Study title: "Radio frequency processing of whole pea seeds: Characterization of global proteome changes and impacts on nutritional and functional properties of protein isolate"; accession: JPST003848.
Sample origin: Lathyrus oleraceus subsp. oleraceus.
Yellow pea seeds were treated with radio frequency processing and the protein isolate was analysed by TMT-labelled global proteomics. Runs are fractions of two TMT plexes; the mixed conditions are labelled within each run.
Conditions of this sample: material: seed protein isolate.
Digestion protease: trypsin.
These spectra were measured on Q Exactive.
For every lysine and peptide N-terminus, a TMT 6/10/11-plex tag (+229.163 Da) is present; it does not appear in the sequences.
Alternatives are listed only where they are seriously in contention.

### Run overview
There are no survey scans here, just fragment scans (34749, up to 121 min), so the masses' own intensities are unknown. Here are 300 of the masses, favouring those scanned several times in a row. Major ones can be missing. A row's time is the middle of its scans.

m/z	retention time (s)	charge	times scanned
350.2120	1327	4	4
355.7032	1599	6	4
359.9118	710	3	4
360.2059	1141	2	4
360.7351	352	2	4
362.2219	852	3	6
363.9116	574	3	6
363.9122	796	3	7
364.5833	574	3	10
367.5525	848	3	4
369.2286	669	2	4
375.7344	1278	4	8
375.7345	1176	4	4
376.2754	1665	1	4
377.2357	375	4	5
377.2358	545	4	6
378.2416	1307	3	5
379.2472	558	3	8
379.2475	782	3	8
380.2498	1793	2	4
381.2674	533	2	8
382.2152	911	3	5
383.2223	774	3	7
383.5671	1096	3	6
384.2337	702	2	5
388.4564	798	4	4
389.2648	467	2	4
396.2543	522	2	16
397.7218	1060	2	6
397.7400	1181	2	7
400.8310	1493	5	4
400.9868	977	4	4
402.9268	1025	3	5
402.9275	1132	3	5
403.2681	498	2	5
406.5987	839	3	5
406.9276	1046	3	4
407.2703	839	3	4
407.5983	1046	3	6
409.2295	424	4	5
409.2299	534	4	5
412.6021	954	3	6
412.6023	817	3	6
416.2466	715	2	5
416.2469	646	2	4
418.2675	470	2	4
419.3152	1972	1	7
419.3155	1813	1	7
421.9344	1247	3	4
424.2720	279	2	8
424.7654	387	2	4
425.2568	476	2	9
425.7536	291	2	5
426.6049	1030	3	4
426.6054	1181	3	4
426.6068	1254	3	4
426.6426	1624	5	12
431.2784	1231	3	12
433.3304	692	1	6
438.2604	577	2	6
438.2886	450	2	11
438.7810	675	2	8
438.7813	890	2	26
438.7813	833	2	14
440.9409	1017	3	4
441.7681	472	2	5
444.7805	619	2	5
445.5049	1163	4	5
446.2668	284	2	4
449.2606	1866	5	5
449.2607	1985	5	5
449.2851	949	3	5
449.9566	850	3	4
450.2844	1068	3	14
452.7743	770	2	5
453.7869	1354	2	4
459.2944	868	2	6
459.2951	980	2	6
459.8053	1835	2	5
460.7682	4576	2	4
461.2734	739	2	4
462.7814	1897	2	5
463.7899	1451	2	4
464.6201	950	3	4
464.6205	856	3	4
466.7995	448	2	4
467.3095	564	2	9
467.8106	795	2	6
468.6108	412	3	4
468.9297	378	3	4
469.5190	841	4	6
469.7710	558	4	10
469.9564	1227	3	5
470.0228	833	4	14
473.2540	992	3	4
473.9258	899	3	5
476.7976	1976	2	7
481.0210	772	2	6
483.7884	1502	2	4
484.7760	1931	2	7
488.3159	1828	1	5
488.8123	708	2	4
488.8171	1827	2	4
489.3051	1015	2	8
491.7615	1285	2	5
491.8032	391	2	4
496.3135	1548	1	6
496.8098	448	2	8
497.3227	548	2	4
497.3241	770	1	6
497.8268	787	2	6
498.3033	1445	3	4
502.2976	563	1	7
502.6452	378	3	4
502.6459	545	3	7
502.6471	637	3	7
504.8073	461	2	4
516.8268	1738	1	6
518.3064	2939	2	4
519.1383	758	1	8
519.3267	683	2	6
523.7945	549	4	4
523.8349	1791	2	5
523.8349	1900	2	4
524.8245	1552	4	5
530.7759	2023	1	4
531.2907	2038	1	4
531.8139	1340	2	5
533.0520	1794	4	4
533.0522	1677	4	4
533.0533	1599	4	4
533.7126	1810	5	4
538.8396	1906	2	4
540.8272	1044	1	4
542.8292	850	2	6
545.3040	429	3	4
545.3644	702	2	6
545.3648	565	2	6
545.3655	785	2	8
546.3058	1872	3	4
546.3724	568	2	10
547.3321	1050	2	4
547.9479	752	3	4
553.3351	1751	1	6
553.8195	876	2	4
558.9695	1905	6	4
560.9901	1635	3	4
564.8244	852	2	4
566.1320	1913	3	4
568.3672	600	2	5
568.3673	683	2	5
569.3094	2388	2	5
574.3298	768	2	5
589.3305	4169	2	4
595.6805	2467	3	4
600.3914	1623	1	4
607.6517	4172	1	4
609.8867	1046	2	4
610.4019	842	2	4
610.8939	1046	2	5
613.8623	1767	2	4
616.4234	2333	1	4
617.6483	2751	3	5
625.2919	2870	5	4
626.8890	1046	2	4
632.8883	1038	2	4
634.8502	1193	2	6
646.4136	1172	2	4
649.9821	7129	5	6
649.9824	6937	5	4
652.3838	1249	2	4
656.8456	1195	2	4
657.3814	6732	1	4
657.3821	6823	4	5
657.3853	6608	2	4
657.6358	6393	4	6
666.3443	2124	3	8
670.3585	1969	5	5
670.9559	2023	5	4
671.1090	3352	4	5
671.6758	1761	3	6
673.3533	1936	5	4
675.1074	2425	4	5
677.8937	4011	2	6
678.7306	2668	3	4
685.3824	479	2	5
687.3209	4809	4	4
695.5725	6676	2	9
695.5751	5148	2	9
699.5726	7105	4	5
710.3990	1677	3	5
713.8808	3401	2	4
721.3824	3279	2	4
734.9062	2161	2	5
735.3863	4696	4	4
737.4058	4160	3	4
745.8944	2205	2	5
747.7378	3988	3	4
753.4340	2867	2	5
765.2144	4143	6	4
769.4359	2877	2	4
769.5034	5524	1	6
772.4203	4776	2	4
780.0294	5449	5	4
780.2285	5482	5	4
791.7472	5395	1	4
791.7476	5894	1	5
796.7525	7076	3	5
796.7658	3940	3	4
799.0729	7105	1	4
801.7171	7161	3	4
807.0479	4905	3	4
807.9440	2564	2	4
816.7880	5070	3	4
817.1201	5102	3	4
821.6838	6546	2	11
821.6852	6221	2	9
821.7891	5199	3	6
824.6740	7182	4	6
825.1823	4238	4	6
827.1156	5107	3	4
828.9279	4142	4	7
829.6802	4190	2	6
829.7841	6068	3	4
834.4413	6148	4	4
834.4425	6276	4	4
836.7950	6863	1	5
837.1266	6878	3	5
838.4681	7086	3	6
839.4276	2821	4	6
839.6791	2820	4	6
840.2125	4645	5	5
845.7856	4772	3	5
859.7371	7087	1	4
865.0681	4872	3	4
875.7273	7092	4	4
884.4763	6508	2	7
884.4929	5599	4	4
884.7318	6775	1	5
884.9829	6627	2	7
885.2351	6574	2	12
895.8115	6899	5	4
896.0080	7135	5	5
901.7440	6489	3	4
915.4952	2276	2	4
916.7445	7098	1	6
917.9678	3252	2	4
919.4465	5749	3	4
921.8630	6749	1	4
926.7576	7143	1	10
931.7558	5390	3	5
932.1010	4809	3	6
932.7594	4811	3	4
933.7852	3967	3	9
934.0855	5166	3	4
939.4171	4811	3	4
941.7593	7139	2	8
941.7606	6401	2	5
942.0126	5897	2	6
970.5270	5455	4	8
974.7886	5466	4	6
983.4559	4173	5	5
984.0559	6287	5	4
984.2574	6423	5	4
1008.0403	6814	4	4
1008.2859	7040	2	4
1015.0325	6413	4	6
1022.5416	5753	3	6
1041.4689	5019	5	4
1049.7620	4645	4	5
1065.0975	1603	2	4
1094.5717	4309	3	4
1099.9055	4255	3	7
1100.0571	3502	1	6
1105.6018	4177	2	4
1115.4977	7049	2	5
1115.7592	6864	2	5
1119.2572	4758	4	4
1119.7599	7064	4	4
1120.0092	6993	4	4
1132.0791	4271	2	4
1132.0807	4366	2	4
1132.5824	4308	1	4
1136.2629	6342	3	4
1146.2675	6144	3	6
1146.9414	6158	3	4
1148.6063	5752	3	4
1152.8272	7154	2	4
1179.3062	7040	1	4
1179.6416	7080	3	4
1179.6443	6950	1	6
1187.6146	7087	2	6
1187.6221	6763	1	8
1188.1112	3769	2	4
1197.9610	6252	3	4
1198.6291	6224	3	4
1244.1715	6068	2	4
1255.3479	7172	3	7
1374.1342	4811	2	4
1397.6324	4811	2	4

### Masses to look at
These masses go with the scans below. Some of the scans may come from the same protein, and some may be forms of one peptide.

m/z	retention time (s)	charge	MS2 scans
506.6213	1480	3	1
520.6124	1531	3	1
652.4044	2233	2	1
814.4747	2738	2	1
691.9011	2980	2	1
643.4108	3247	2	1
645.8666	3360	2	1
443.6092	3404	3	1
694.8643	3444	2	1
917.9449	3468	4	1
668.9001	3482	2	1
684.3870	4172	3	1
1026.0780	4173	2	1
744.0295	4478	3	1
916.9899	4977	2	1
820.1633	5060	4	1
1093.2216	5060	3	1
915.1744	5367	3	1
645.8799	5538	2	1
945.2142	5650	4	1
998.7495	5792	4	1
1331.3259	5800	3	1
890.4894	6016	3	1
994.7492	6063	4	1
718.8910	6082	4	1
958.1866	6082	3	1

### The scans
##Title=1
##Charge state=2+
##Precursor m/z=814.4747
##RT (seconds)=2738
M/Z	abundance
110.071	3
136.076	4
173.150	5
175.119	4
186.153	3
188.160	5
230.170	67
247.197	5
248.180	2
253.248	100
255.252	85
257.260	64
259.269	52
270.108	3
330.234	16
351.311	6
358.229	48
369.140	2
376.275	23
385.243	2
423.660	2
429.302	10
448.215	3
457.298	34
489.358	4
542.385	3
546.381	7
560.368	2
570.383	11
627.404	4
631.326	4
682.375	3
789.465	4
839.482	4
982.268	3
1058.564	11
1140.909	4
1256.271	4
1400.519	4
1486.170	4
Best candidate: QVIGPDENGIK (confidence 99%)
Protein: Eukaryotic translation initiation factor 3 subunit G (KIW84_070070, A0A9D4VF16)
Peaks accounted for: 230.17 cleaved tag | 270.11 int. GPD | 330.23 a1 | 358.23 b1 | 376.28 y1 | 429.30 a2 | 457.30 b2 | 489.36 y2 | 542.39 a3 | 546.38 y3 | 570.38 b3 | 627.40 b4 | 789.47 y5 | 839.48 b6 | 1058.56 y8

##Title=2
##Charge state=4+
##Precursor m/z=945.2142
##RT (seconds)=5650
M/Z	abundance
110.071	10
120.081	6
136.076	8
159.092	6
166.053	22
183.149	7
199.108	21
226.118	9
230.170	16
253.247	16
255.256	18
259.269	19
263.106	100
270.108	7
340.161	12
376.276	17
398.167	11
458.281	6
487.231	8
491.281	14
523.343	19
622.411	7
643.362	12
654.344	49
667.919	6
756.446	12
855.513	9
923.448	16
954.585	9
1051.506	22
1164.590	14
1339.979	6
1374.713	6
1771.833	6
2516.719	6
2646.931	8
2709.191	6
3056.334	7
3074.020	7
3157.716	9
Best candidate: NFYPGDQLPIWHDELEAHDSLLDIIGAPEPM(ox) (confidence 85%)
Protein: Proteasome subunit beta (KIW84_050865, A0A9D4WIJ8)
Peaks accounted for: 110.07 immonium H | 120.08 immonium F | 136.08 immonium Y | 159.09 immonium W | 166.05 y1 | 199.11 y2-CH4SO | 226.12 int. GAP | 230.17 cleaved tag | 263.11 y2 | 270.11 int. PGD | 398.17 int. PGDQ | 491.28 b2 | 654.34 b3 | 923.45 b6 | 1051.51 b7 | 1164.59 b8 | 1374.71 b10

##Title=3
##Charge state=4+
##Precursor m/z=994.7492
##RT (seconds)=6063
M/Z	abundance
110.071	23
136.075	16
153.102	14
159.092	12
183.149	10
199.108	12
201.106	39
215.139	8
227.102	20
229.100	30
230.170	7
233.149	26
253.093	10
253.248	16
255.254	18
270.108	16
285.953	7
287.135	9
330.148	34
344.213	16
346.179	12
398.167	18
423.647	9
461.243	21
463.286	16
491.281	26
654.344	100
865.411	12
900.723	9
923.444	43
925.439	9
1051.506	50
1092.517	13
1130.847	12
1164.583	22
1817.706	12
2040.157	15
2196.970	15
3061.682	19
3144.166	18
Compared with scan 2, this peptide measures about 198.14 Da heavier. Recurring here: scan 2's b2, b3, b6, b7 and b8. Shifted by that mass: that scan's y2 to 461.24 (y4 here).
Best candidate: NFYPGDQLPIWHDELEAHDSLLDIIGAPEPMTI (confidence 90%)
Protein: Proteasome subunit beta (KIW84_050865, A0A9D4WIJ8)
Peaks accounted for: 110.07 immonium H | 136.08 immonium Y | 159.09 immonium W | 199.11 int. PE-CO | 201.11 int. PM-CO | 215.14 y2-H2O | 227.10 int. PE | 229.10 int. PM | 230.17 cleaved tag | 233.15 y2 | 253.09 int. HD | 270.11 int. PGD | 330.15 int. PMT | 344.21 b1 | 346.18 y3-H2O | 398.17 int. PGDQ | 461.24 y4 | 463.29 a2 | 491.28 b2 | 654.34 b3 | 865.41 b20³⁺ | 923.44 b6 | 1051.51 b7 | 1164.58 b8

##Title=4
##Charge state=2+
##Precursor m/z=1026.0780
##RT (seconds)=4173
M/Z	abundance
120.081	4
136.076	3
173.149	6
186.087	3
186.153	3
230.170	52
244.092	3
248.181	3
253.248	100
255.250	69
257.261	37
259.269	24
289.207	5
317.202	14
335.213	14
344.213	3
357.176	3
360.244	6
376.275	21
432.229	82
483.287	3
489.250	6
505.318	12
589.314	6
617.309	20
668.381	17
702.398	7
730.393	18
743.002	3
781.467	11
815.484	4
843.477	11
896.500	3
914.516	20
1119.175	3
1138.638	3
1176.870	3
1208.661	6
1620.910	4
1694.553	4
Best candidate: SN(deam)GQILAINEIYEK (confidence 99%)
Protein: 60S ribosomal protein L18a-2 (KIW84_015067, A0A9D5GZV6)
Peaks accounted for: 136.08 immonium Y | 186.09 int. GQ | 230.17 cleaved tag | 244.09 int. NE | 289.21 a1 | 317.20 b1 | 357.18 int. INE | 376.28 y1 | 432.23 b2 | 489.25 b3 | 505.32 y2 | 589.31 a4 | 617.31 b4 | 668.38 y3 | 702.40 a5 | 730.39 b5 | 781.47 y4 | 815.48 a6 | 843.48 b6 | 896.50 b7-H2O | 914.52 b7 | 1208.66 y8

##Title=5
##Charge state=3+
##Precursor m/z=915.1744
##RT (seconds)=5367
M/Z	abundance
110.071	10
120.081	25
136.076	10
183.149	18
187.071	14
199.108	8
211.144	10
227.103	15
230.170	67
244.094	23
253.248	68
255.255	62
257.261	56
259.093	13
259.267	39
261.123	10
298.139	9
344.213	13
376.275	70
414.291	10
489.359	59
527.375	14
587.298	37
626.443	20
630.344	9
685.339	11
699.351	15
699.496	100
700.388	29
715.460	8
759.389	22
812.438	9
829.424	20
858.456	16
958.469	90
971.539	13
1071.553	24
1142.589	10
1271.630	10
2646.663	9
Best candidate: DNQIEEIAEGVNEFNIPIIK (confidence 99%)
Protein: Amidase domain-containing protein (KIW84_071051, A0A9D4ZVD8)
Peaks accounted for: 120.08 immonium F | 183.15 int. IP-CO | 187.07 int. EG | 211.14 int. IP | 230.17 cleaved tag | 244.09 int. NE | 259.09 int. EE | 376.28 y1 | 489.36 y2 | 587.30 b3 | 699.50 y4 | 700.39 b4 | 829.42 b5 | 958.47 b6 | 1071.55 b7 | 1142.59 b8 | 1271.63 b9

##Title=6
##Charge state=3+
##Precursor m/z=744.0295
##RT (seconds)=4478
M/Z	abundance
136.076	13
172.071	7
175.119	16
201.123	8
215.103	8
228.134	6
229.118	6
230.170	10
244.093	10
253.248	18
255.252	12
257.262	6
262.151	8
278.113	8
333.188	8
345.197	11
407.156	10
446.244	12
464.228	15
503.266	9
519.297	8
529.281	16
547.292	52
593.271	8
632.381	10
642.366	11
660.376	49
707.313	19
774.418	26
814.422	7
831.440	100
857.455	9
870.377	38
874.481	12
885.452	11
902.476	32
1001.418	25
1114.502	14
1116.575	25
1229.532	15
Best candidate: DTTLNGAVDLMYNEMASR (confidence 99%)
Protein: 60S ribosomal protein L18a-2 (KIW84_015067, A0A9D5GZV6)
Peaks accounted for: 136.08 immonium Y | 172.07 int. NG | 175.12 y1 | 201.12 int. DL-CO | 215.10 int. VD | 228.13 int. LN | 229.12 int. DL | 230.17 cleaved tag | 244.09 int. NE | 262.15 y2 | 278.11 int. YN | 333.19 y3 | 345.20 b1 | 407.16 int. YNE | 446.24 b2 | 464.23 y4 | 519.30 a3 | 529.28 b3-H2O | 547.29 b3 | 593.27 y5 | 632.38 a4 | 642.37 b4-H2O | 660.38 b4 | 707.31 y6 | 774.42 b5 | 814.42 b6-NH3 | 831.44 b6 | 870.38 y7 | 874.48 a7 | 885.45 b7-NH3 | 902.48 b7 | 1001.42 y8 | 1114.50 y9 | 1116.58 b9 | 1229.53 y10

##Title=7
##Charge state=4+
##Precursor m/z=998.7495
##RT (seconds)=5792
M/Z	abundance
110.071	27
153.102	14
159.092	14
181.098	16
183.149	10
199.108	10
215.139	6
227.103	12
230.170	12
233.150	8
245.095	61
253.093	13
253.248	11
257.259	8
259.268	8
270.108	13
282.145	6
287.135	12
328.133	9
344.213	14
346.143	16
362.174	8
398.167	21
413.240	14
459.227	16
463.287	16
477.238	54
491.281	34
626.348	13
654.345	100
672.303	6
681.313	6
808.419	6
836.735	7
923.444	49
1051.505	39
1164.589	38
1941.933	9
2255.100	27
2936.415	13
Relative to scan 3, this peptide measures about 16.00 Da heavier. Shared peaks include that scan's b1, b2, b3, b6, b7, b8 and y2. Moved by the same mass: scan 3's y4 to 477.24.
Best candidate: NFYPGDQLPIWHDELEAHDSLLDIIGAPEPM(ox)TI (confidence 90%)
Protein: Proteasome subunit beta (KIW84_050865, A0A9D4WIJ8)
Peaks accounted for: 110.07 immonium H | 159.09 immonium W | 199.11 int. PE-CO | 215.14 y2-H2O | 227.10 int. PE | 230.17 cleaved tag | 233.15 y2 | 245.10 int. PM(ox) | 253.09 int. HD | 270.11 int. PGD | 328.13 int. PM(ox)T-H2O | 344.21 b1 | 346.14 int. PM(ox)T | 362.17 y3-H2O | 398.17 int. PGDQ | 413.24 y4-CH4SO | 459.23 y4-H2O | 463.29 a2 | 477.24 y4 | 491.28 b2 | 626.35 a3 | 654.35 b3 | 808.42 b5 | 923.44 b6 | 1051.51 b7 | 1164.59 b8 | 1941.93 b14 | 2255.10 b17

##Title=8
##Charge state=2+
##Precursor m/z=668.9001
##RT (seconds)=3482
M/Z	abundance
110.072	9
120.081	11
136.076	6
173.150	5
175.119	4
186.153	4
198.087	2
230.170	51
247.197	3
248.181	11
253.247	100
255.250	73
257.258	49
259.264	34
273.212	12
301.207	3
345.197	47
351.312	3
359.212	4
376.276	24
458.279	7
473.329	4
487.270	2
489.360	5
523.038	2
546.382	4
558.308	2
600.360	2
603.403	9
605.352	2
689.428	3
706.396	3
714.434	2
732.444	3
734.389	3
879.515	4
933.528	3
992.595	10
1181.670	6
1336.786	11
Best candidate: IDFENLK (confidence 45%) / DIFENLK (confidence 40%)
Two adjacent residues could be the other way round.
Protein: Uncharacterized protein (KIW84_012905, A0A9D5GWZ3), if the peptide is right
Fragments explained for the first candidate: 120.08 immonium F | 230.17 cleaved tag | 376.28 y1 | 458.28 b2 | 489.36 y2 | 603.40 y3 | 605.35 b3 | 706.40 a4 | 714.43 y4-H2O | 732.44 y4 | 734.39 b4 | 879.52 y5 | 1336.79 precursor

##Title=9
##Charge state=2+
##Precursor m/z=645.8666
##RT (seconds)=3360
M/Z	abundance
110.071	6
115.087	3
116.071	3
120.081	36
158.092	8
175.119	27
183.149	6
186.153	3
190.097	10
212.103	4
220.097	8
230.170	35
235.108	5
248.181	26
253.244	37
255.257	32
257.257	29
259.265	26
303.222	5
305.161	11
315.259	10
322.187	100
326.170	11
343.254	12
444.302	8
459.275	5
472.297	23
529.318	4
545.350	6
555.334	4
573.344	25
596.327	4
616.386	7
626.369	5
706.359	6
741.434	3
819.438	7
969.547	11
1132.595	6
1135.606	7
Best candidate: LETAPIDFR (confidence 99%)
Protein: Cytochrome c oxidase subunit 6b-1 (KIW84_022221, A0A9D4YBY6)
Peaks accounted for: 120.08 immonium F | 158.09 y1-NH3 | 175.12 y1 | 230.17 cleaved tag | 305.16 y2-NH3 | 315.26 a1 | 322.19 y2 | 326.17 int. PID | 343.25 b1 | 444.30 a2 | 472.30 b2 | 545.35 a3 | 555.33 b3-H2O | 573.34 b3 | 626.37 b4-H2O | 741.43 b5 | 819.44 y7 | 969.55 b7

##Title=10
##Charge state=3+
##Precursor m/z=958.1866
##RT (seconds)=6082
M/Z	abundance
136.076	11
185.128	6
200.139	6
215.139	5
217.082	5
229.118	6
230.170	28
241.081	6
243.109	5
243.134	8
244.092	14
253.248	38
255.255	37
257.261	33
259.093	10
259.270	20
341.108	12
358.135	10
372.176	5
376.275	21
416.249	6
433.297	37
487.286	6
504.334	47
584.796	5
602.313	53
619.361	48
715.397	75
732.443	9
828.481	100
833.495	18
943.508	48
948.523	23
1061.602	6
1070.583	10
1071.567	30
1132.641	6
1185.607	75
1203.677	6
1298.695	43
Best candidate: WADLIDQNIEEIAALDTIDAGK (confidence 99%)
Protein: Aldehyde dehydrogenase 1 (KIW84_011059, A0A9D4YQ55)
Peaks accounted for: 185.13 int. IA | 215.14 int. TI | 217.08 int. DT | 229.12 int. DL | 230.17 cleaved tag | 241.08 int. EE-H2O | 243.11 int. QN | 243.13 int. IE | 244.09 int. DQ | 259.09 int. EE | 358.14 int. DQN | 372.18 int. IEE | 376.28 y1 | 416.25 b1 | 433.30 y2 | 487.29 b2 | 504.33 y3 | 602.31 b3 | 619.36 y4 | 715.40 b4 | 732.44 y5 | 828.48 b5 | 833.50 y6 | 943.51 b6 | 948.52 y7 | 1061.60 y8 | 1071.57 b7 | 1132.64 y9 | 1185.61 b8 | 1203.68 y10 | 1298.70 b9

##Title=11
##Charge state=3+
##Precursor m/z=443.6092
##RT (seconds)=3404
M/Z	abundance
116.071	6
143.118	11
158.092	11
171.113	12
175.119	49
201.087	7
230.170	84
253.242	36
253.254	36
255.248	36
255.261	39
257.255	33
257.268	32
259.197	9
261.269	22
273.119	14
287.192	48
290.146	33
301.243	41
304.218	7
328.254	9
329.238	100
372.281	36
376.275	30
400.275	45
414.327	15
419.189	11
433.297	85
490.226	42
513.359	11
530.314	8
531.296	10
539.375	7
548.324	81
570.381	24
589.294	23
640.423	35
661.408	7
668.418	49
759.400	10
Best candidate: no confident match

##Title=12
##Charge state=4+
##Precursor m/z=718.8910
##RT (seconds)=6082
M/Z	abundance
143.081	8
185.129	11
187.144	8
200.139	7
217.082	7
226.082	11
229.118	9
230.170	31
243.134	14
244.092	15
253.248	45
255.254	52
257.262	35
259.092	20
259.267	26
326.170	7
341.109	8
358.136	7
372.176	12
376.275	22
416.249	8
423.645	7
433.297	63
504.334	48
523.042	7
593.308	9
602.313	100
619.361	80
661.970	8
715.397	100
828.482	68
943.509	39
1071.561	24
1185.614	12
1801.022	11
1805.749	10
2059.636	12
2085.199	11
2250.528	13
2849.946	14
The same neutral mass as scan 10, at another charge and at about the same time. Recurring here: that scan's b5, b6, b7, b8, y1, y2, y3 and y4.
Best candidate: WADLIDQNIEEIAALDTIDAGK (confidence 99%)
Protein: Aldehyde dehydrogenase 1 (KIW84_011059, A0A9D4YQ55)
Peaks accounted for: 143.08 int. AA | 185.13 int. IA | 217.08 int. DT | 229.12 int. DL | 230.17 cleaved tag | 243.13 int. IE | 244.09 int. DQ | 259.09 int. EE | 358.14 int. DQN | 372.18 int. IEE | 376.28 y1 | 416.25 b1 | 433.30 y2 | 504.33 y3 | 602.31 b3 | 619.36 y4 | 715.40 b4 | 828.48 b5 | 943.51 b6 | 1071.56 b7 | 1185.61 b8

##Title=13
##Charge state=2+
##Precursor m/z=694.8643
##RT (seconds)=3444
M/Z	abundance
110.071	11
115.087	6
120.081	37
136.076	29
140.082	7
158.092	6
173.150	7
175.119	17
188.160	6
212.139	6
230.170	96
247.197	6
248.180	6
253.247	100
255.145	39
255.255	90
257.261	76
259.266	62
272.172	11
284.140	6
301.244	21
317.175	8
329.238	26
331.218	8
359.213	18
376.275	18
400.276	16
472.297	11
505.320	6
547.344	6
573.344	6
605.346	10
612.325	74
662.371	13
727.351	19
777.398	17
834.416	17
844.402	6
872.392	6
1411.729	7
Best candidate: VAFDDGPWPR (confidence 99%)
Protein: Aldehyde dehydrogenase 1 (KIW84_011059, A0A9D4YQ55)
Peaks accounted for: 120.08 immonium F | 158.09 y1-NH3 | 175.12 y1 | 230.17 cleaved tag | 255.15 y2-NH3 | 272.17 y2 | 301.24 a1 | 329.24 b1 | 400.28 b2 | 547.34 b3 | 612.33 y5 | 662.37 b4 | 727.35 y6 | 777.40 b5 | 834.42 b6

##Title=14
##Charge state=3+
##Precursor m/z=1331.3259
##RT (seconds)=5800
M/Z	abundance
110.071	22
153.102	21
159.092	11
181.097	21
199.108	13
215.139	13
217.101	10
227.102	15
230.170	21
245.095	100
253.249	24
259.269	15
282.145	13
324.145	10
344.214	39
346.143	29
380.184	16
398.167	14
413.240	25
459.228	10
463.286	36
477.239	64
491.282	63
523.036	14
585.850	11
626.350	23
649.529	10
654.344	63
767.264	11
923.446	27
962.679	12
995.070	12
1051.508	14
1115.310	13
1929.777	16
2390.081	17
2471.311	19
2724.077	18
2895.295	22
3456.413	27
Same neutral mass as scan 7, at another charge and at about the same time. Shared peaks include scan 7's b1, b2, b3, b6, b7 and y4.
Best candidate: NFYPGDQLPIWHDELEAHDSLLDIIGAPEPM(ox)TI (confidence 60%)
Protein: Proteasome subunit beta (KIW84_050865, A0A9D4WIJ8), if the peptide is right
Peaks accounted for: 110.07 immonium H | 159.09 immonium W | 199.11 int. PE-CO | 215.14 y2-H2O | 217.10 int. PM(ox)-CO | 227.10 int. PE | 230.17 cleaved tag | 245.10 int. PM(ox) | 324.15 int. WH | 344.21 b1 | 346.14 int. PM(ox)T | 380.18 y3 | 398.17 int. PGDQ | 413.24 y4-CH4SO | 459.23 y4-H2O | 463.29 a2 | 477.24 y4 | 491.28 b2 | 626.35 a3 | 654.34 b3 | 923.45 b6 | 1051.51 b7

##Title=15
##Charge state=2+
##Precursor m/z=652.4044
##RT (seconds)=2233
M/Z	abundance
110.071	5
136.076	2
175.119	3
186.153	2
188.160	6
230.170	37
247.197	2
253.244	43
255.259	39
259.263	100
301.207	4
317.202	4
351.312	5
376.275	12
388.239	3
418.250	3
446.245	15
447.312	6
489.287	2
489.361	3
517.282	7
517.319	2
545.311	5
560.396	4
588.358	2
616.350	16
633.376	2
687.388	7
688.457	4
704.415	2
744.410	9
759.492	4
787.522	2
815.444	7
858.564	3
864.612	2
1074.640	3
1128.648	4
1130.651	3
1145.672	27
Best candidate: SEALNALK (confidence 85%)
Protein: Vacuolar protein sorting-associated protein (KIW84_040789, A0A9D4X8G1)
Peaks accounted for: 230.17 cleaved tag | 317.20 b1 | 376.28 y1 | 418.25 a2 | 446.25 b2 | 489.29 a3 | 489.36 y2 | 517.28 b3 | 560.40 y3 | 744.41 b5 | 787.52 y5 | 815.44 b6 | 858.56 y6

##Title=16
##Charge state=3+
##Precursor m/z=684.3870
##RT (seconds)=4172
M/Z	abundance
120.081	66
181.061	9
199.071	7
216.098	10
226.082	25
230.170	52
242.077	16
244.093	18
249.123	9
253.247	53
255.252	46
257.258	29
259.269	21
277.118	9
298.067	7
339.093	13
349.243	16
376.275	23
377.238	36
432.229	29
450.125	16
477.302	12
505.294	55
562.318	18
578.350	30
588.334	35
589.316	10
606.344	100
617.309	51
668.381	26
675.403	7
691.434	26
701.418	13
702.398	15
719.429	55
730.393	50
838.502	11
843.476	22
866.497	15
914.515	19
The same neutral mass as scan 4, at another charge and at about the same time. The peaks in common include that scan's b2, b4, b5, b6, b7, y1 and y3.
Best candidate: SN(deam)GQILAINEIYEK (confidence 98%)
Protein: 60S ribosomal protein L18a-2 (KIW84_015067, A0A9D5GZV6)
Peaks accounted for: 230.17 cleaved tag | 376.28 y1 | 432.23 b2 | 589.32 a4 | 617.31 b4 | 668.38 y3 | 702.40 a5 | 730.39 b5 | 843.48 b6 | 914.52 b7

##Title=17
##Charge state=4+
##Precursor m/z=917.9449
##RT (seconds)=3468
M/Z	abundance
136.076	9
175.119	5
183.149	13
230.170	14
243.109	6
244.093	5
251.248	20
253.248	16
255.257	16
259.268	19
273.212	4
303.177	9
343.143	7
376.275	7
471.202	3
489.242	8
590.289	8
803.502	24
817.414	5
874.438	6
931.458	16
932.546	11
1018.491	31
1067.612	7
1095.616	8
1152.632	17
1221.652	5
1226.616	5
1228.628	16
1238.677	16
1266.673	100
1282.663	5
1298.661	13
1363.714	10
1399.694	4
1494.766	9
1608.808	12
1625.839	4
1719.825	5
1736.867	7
Best candidate: none found

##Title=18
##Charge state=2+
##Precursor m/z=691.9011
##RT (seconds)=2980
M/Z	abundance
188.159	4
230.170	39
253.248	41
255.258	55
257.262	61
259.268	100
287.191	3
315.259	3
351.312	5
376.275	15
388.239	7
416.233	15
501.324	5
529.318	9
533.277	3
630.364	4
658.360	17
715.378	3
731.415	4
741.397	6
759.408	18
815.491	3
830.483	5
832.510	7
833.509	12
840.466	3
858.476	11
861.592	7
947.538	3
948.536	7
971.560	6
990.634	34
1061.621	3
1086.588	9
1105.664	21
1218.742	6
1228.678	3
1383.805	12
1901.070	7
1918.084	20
Best candidate: none found
Seems to contain ions of: GELETVLDEQKK/3 at m/z 692.74, with 376.28 y1 | 416.23 b2 | 529.32 b3 | 658.36 b4 | 759.41 b5 | 858.48 b6 | 861.59 y3 | 971.56 b7 | 990.63 y4 | 1086.59 b8 | 1105.66 y5 | 1218.74 y6

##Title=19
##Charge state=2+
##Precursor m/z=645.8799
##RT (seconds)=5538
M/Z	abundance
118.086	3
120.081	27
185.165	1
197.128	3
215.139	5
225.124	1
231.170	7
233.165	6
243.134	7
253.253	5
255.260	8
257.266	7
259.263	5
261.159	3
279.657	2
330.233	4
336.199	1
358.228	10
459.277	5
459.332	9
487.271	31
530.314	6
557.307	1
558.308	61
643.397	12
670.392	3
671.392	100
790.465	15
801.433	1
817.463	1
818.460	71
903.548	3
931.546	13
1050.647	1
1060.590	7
Best candidate: QEALFLELV (confidence 99%)
Protein: UBX domain-containing protein (KIW84_042067, A0A9D5AS47)
Peaks accounted for: 118.09 y1 | 120.08 immonium F | 215.14 int. LE-CO | 225.12 int. LE-H2O | 231.17 y2 | 233.17 int. LF-CO | 243.13 int. LE | 261.16 int. LF | 330.23 a1 | 358.23 b1 | 459.28 a2 | 487.27 b2 | 530.31 a3 | 558.31 b3 | 643.40 a4 | 671.39 b4 | 790.47 a5 | 801.43 b5-NH3 | 818.46 b5 | 903.55 a6 | 931.55 b6 | 1060.59 b7

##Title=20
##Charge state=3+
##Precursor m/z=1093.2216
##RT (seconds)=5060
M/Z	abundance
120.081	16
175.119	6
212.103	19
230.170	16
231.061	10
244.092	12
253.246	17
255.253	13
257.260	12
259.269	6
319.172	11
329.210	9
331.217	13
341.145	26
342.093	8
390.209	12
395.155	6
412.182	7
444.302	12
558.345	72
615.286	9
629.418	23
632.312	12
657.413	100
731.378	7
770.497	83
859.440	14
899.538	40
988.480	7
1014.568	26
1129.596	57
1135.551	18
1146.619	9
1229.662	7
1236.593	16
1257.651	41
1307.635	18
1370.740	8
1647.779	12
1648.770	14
Best candidate: TLNVLEDDQIIFPNEATFEQVNQASGR (confidence 99%)
Protein: Regulatory particle non-ATPase (KIW84_070623, A0A9D4ZTU3)
Peaks accounted for: 120.08 immonium F | 175.12 y1 | 212.10 int. PN | 230.17 cleaved tag | 231.06 int. DD | 244.09 int. DQ | 319.17 y3 | 331.22 b1 | 341.15 int. PNE | 390.21 y4 | 412.18 int. PNEA | 444.30 b2 | 558.35 b3 | 615.29 y6-NH3 | 629.42 a4 | 632.31 y6 | 657.41 b4 | 731.38 y7 | 770.50 b5 | 859.44 y8 | 899.54 b6 | 988.48 y9 | 1014.57 b7 | 1129.60 b8 | 1135.55 y10 | 1229.66 a9 | 1236.59 y11 | 1257.65 b9 | 1307.64 y12 | 1370.74 b10 | 1647.78 y15 | 1648.77 y15 isotope

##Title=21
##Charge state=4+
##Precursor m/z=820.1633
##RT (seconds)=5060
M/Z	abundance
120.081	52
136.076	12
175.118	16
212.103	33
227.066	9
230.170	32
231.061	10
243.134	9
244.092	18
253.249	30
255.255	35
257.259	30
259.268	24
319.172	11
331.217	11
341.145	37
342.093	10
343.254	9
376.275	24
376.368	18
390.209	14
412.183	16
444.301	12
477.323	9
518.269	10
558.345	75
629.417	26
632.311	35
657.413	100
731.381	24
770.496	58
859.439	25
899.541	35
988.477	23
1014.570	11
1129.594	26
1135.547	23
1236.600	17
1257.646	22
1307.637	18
Same neutral mass as scan 20, in a different charge state and at about the same time. The peaks in common include scan 20's y4, y6, y7, y8, y9, y10, y11 and y12.
Best candidate: TLNVLEDDQIIFPNEATFEQVNQASGR (confidence 90%)
Protein: Regulatory particle non-ATPase (KIW84_070623, A0A9D4ZTU3)
Peaks accounted for: 120.08 immonium F | 175.12 y1 | 212.10 int. PN | 230.17 cleaved tag | 231.06 int. DD | 243.13 int. LE | 244.09 int. DQ | 319.17 y3 | 331.22 b1 | 341.15 int. PNE | 390.21 y4 | 412.18 int. PNEA | 444.30 b2 | 518.27 y5 | 558.35 b3 | 629.42 a4 | 632.31 y6 | 657.41 b4 | 731.38 y7 | 770.50 b5 | 859.44 y8 | 899.54 b6 | 988.48 y9 | 1014.57 b7 | 1129.59 b8 | 1135.55 y10 | 1236.60 y11 | 1257.65 b9 | 1307.64 y12

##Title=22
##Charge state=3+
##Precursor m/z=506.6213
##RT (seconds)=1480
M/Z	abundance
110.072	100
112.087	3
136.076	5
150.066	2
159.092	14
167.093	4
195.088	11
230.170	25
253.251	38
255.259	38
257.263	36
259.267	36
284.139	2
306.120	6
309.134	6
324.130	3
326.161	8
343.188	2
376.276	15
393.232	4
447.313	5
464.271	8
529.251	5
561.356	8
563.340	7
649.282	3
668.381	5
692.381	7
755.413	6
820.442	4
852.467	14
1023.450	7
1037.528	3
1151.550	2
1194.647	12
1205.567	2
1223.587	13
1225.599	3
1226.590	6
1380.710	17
Best candidate: YAVEQHNAK (confidence 99%)
Protein: Cysteine proteinase inhibitor (KIW84_055325, A0A9D5AJS6)
Peaks accounted for: 110.07 immonium H | 136.08 immonium Y | 230.17 cleaved tag | 376.28 y1 | 393.23 b1 | 447.31 y2 | 464.27 b2 | 561.36 y3 | 563.34 b3 | 692.38 b4 | 820.44 b5

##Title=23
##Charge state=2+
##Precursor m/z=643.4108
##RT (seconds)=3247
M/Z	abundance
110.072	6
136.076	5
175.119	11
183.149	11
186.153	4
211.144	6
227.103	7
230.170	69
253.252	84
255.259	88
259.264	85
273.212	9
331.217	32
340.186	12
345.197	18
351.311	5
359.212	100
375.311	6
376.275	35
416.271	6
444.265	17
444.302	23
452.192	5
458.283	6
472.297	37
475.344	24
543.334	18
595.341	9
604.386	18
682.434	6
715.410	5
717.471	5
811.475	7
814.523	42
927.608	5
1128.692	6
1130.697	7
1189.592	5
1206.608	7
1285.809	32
Best candidate: EIPIEVK (confidence 99%)
Protein: UBX domain-containing protein (KIW84_042067, A0A9D5AS47)
Peaks accounted for: 230.17 cleaved tag | 331.22 a1 | 340.19 int. PIE | 359.21 b1 | 376.28 y1 | 444.30 a2 | 472.30 b2 | 475.34 y2 | 604.39 y3 | 682.43 b4 | 717.47 y4 | 811.48 b5 | 814.52 y5 | 927.61 y6 | 1285.81 precursor

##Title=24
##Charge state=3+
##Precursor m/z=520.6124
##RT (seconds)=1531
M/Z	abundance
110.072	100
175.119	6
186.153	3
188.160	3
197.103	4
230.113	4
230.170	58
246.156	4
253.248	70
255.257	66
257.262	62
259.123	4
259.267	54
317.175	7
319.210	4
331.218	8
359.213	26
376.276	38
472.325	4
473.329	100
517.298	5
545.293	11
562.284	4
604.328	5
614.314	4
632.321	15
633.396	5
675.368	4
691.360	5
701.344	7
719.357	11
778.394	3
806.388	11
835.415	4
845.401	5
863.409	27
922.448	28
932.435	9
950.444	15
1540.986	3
Best candidate: EWSSSGSHPK (confidence 99%)
Protein: inorganic diphosphatase (KIW84_024585, A0A9D4YKK0)
Peaks accounted for: 110.07 immonium H | 230.17 cleaved tag | 331.22 a1 | 359.21 b1 | 376.28 y1 | 473.33 y2 | 517.30 a2 | 545.29 b2 | 604.33 a3 | 614.31 b3-H2O | 632.32 b3 | 691.36 a4 | 701.34 b4-H2O | 719.36 b4 | 778.39 a5 | 806.39 b5 | 835.42 a6 | 845.40 b6-H2O | 863.41 b6 | 922.45 a7 | 932.44 b7-H2O | 950.44 b7

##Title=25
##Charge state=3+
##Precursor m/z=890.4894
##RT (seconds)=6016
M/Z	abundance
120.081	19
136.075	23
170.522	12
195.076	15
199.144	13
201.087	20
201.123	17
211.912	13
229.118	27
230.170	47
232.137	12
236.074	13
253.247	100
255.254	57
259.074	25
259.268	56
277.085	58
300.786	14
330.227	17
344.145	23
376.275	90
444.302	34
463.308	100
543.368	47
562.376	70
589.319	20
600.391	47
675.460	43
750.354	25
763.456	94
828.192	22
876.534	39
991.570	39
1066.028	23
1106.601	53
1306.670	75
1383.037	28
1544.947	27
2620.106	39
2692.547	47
Best candidate: LTVGYLDDAEM(ox)EVVDVLVSK (confidence 90%)
Protein: Amidase domain-containing protein (KIW84_071051, A0A9D4ZVD8)
Peaks accounted for: 136.08 immonium Y | 199.14 int. VV | 201.09 int. AE | 201.12 int. TV | 229.12 int. LD | 230.17 cleaved tag | 259.07 int. EM(ox)-H2O | 277.09 int. EM(ox) | 344.15 int. LDD | 376.28 y1 | 444.30 b2 | 463.31 y2 | 543.37 b3 | 562.38 y3 | 600.39 b4 | 675.46 y4 | 763.46 b5 | 876.53 b6 | 991.57 b7 | 1106.60 b8 | 1306.67 b10

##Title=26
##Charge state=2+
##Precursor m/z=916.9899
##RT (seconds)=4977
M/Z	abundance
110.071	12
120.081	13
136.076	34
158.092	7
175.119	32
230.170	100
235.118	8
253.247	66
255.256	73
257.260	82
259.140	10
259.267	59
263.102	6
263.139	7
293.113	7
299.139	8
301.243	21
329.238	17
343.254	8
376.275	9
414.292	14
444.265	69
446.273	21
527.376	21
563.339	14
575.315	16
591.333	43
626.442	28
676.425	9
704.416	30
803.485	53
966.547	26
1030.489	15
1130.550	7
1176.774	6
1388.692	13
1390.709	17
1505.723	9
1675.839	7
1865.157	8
Best candidate: VDFIVYYEEAVTR (confidence 99%)
Protein: Transferring glycosyl group transferase (KIW84_051813, A0A9D4WL02)
Peaks accounted for: 120.08 immonium F | 136.08 immonium Y | 158.09 y1-NH3 | 175.12 y1 | 230.17 cleaved tag | 259.14 y2-NH3 | 263.10 int. DF | 263.14 int. VY | 293.11 int. YE | 301.24 a1 | 329.24 b1 | 444.27 b2 | 446.27 y4 | 563.34 a3 | 575.32 y5 | 591.33 b3 | 676.43 a4 | 704.42 b4 | 803.49 b5 | 966.55 b6 | 1030.49 y8

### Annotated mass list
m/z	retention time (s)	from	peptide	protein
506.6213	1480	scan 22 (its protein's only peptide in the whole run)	YAVEQHNAK	Cysteine proteinase inhibitor (A0A9D5AJS6) (rests on one peptide)
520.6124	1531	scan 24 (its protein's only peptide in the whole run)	EWSSSGSHPK	inorganic diphosphatase (A0A9D4YKK0) (rests on one peptide)
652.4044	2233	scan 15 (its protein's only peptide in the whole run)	SEALNALK	Vacuolar protein sorting-associated protein (A0A9D4X8G1) (rests on one peptide)
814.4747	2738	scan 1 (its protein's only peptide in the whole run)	QVIGPDENGIK	Eukaryotic translation initiation factor 3 subunit G (A0A9D4VF16) (rests on one peptide)
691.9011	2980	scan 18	not assigned	-
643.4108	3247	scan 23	EIPIEVK	UBX domain-containing protein (A0A9D5AS47)
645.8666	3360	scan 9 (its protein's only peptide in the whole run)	LETAPIDFR	Cytochrome c oxidase subunit 6b-1 (A0A9D4YBY6) (rests on one peptide)
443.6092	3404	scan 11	not assigned	-
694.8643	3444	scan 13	VAFDDGPWPR	Aldehyde dehydrogenase 1 (A0A9D4YQ55)
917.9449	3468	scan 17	not assigned	-
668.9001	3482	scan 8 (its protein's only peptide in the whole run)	IDFENLK (only a guess)	Uncharacterized protein (A0A9D5GWZ3), if the peptide is right (rests on one peptide)
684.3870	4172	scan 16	SN(deam)GQILAINEIYEK	60S ribosomal protein L18a-2 (A0A9D5GZV6)
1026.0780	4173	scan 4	SN(deam)GQILAINEIYEK	60S ribosomal protein L18a-2 (A0A9D5GZV6)
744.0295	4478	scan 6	DTTLNGAVDLMYNEMASR	60S ribosomal protein L18a-2 (A0A9D5GZV6)
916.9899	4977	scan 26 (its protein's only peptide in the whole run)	VDFIVYYEEAVTR	Transferring glycosyl group transferase (A0A9D4WL02) (rests on one peptide)
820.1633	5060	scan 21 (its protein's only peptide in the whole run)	TLNVLEDDQIIFPNEATFEQVNQASGR	Regulatory particle non-ATPase (A0A9D4ZTU3) (rests on one peptide)
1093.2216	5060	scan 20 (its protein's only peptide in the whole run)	TLNVLEDDQIIFPNEATFEQVNQASGR	Regulatory particle non-ATPase (A0A9D4ZTU3) (rests on one peptide)
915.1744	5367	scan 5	DNQIEEIAEGVNEFNIPIIK	Amidase domain-containing protein (A0A9D4ZVD8)
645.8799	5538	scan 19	QEALFLELV	UBX domain-containing protein (A0A9D5AS47)
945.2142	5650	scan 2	NFYPGDQLPIWHDELEAHDSLLDIIGAPEPM(ox)	Proteasome subunit beta (A0A9D4WIJ8)
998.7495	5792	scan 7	NFYPGDQLPIWHDELEAHDSLLDIIGAPEPM(ox)TI	Proteasome subunit beta (A0A9D4WIJ8)
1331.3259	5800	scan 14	NFYPGDQLPIWHDELEAHDSLLDIIGAPEPM(ox)TI (uncertain)	Proteasome subunit beta (A0A9D4WIJ8), if the peptide is right
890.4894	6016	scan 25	LTVGYLDDAEM(ox)EVVDVLVSK	Amidase domain-containing protein (A0A9D4ZVD8)
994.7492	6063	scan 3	NFYPGDQLPIWHDELEAHDSLLDIIGAPEPMTI	Proteasome subunit beta (A0A9D4WIJ8)
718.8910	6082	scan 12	WADLIDQNIEEIAALDTIDAGK	Aldehyde dehydrogenase 1 (A0A9D4YQ55)
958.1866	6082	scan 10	WADLIDQNIEEIAALDTIDAGK	Aldehyde dehydrogenase 1 (A0A9D4YQ55)

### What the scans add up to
- Scans 2, 3 and 7: 2 peptides of Proteasome subunit beta (KIW84_050865, A0A9D4WIJ8). These scans cover residues 200-232 of its 232 residues. Scan 14 may belong here too.
- Scans 4, 6 and 16: 2 peptides of 60S ribosomal protein L18a-2 (KIW84_015067, A0A9D5GZV6). These scans cover residues 89-102 and 131-148 of its 211 residues.
- Scans 5 and 25: 2 peptides of Amidase domain-containing protein (KIW84_071051, A0A9D4ZVD8). These scans cover residues 91-110 and 416-435 of its 634 residues.
- Scans 10, 12 and 13: 2 peptides of Aldehyde dehydrogenase 1 (KIW84_011059, A0A9D4YQ55). These scans cover residues 94-103 and 116-137 of its 526 residues.
- Scans 19 and 23: 2 peptides of UBX domain-containing protein (KIW84_042067, A0A9D5AS47). These scans cover residues 122-128 and 576-584 of its 584 residues.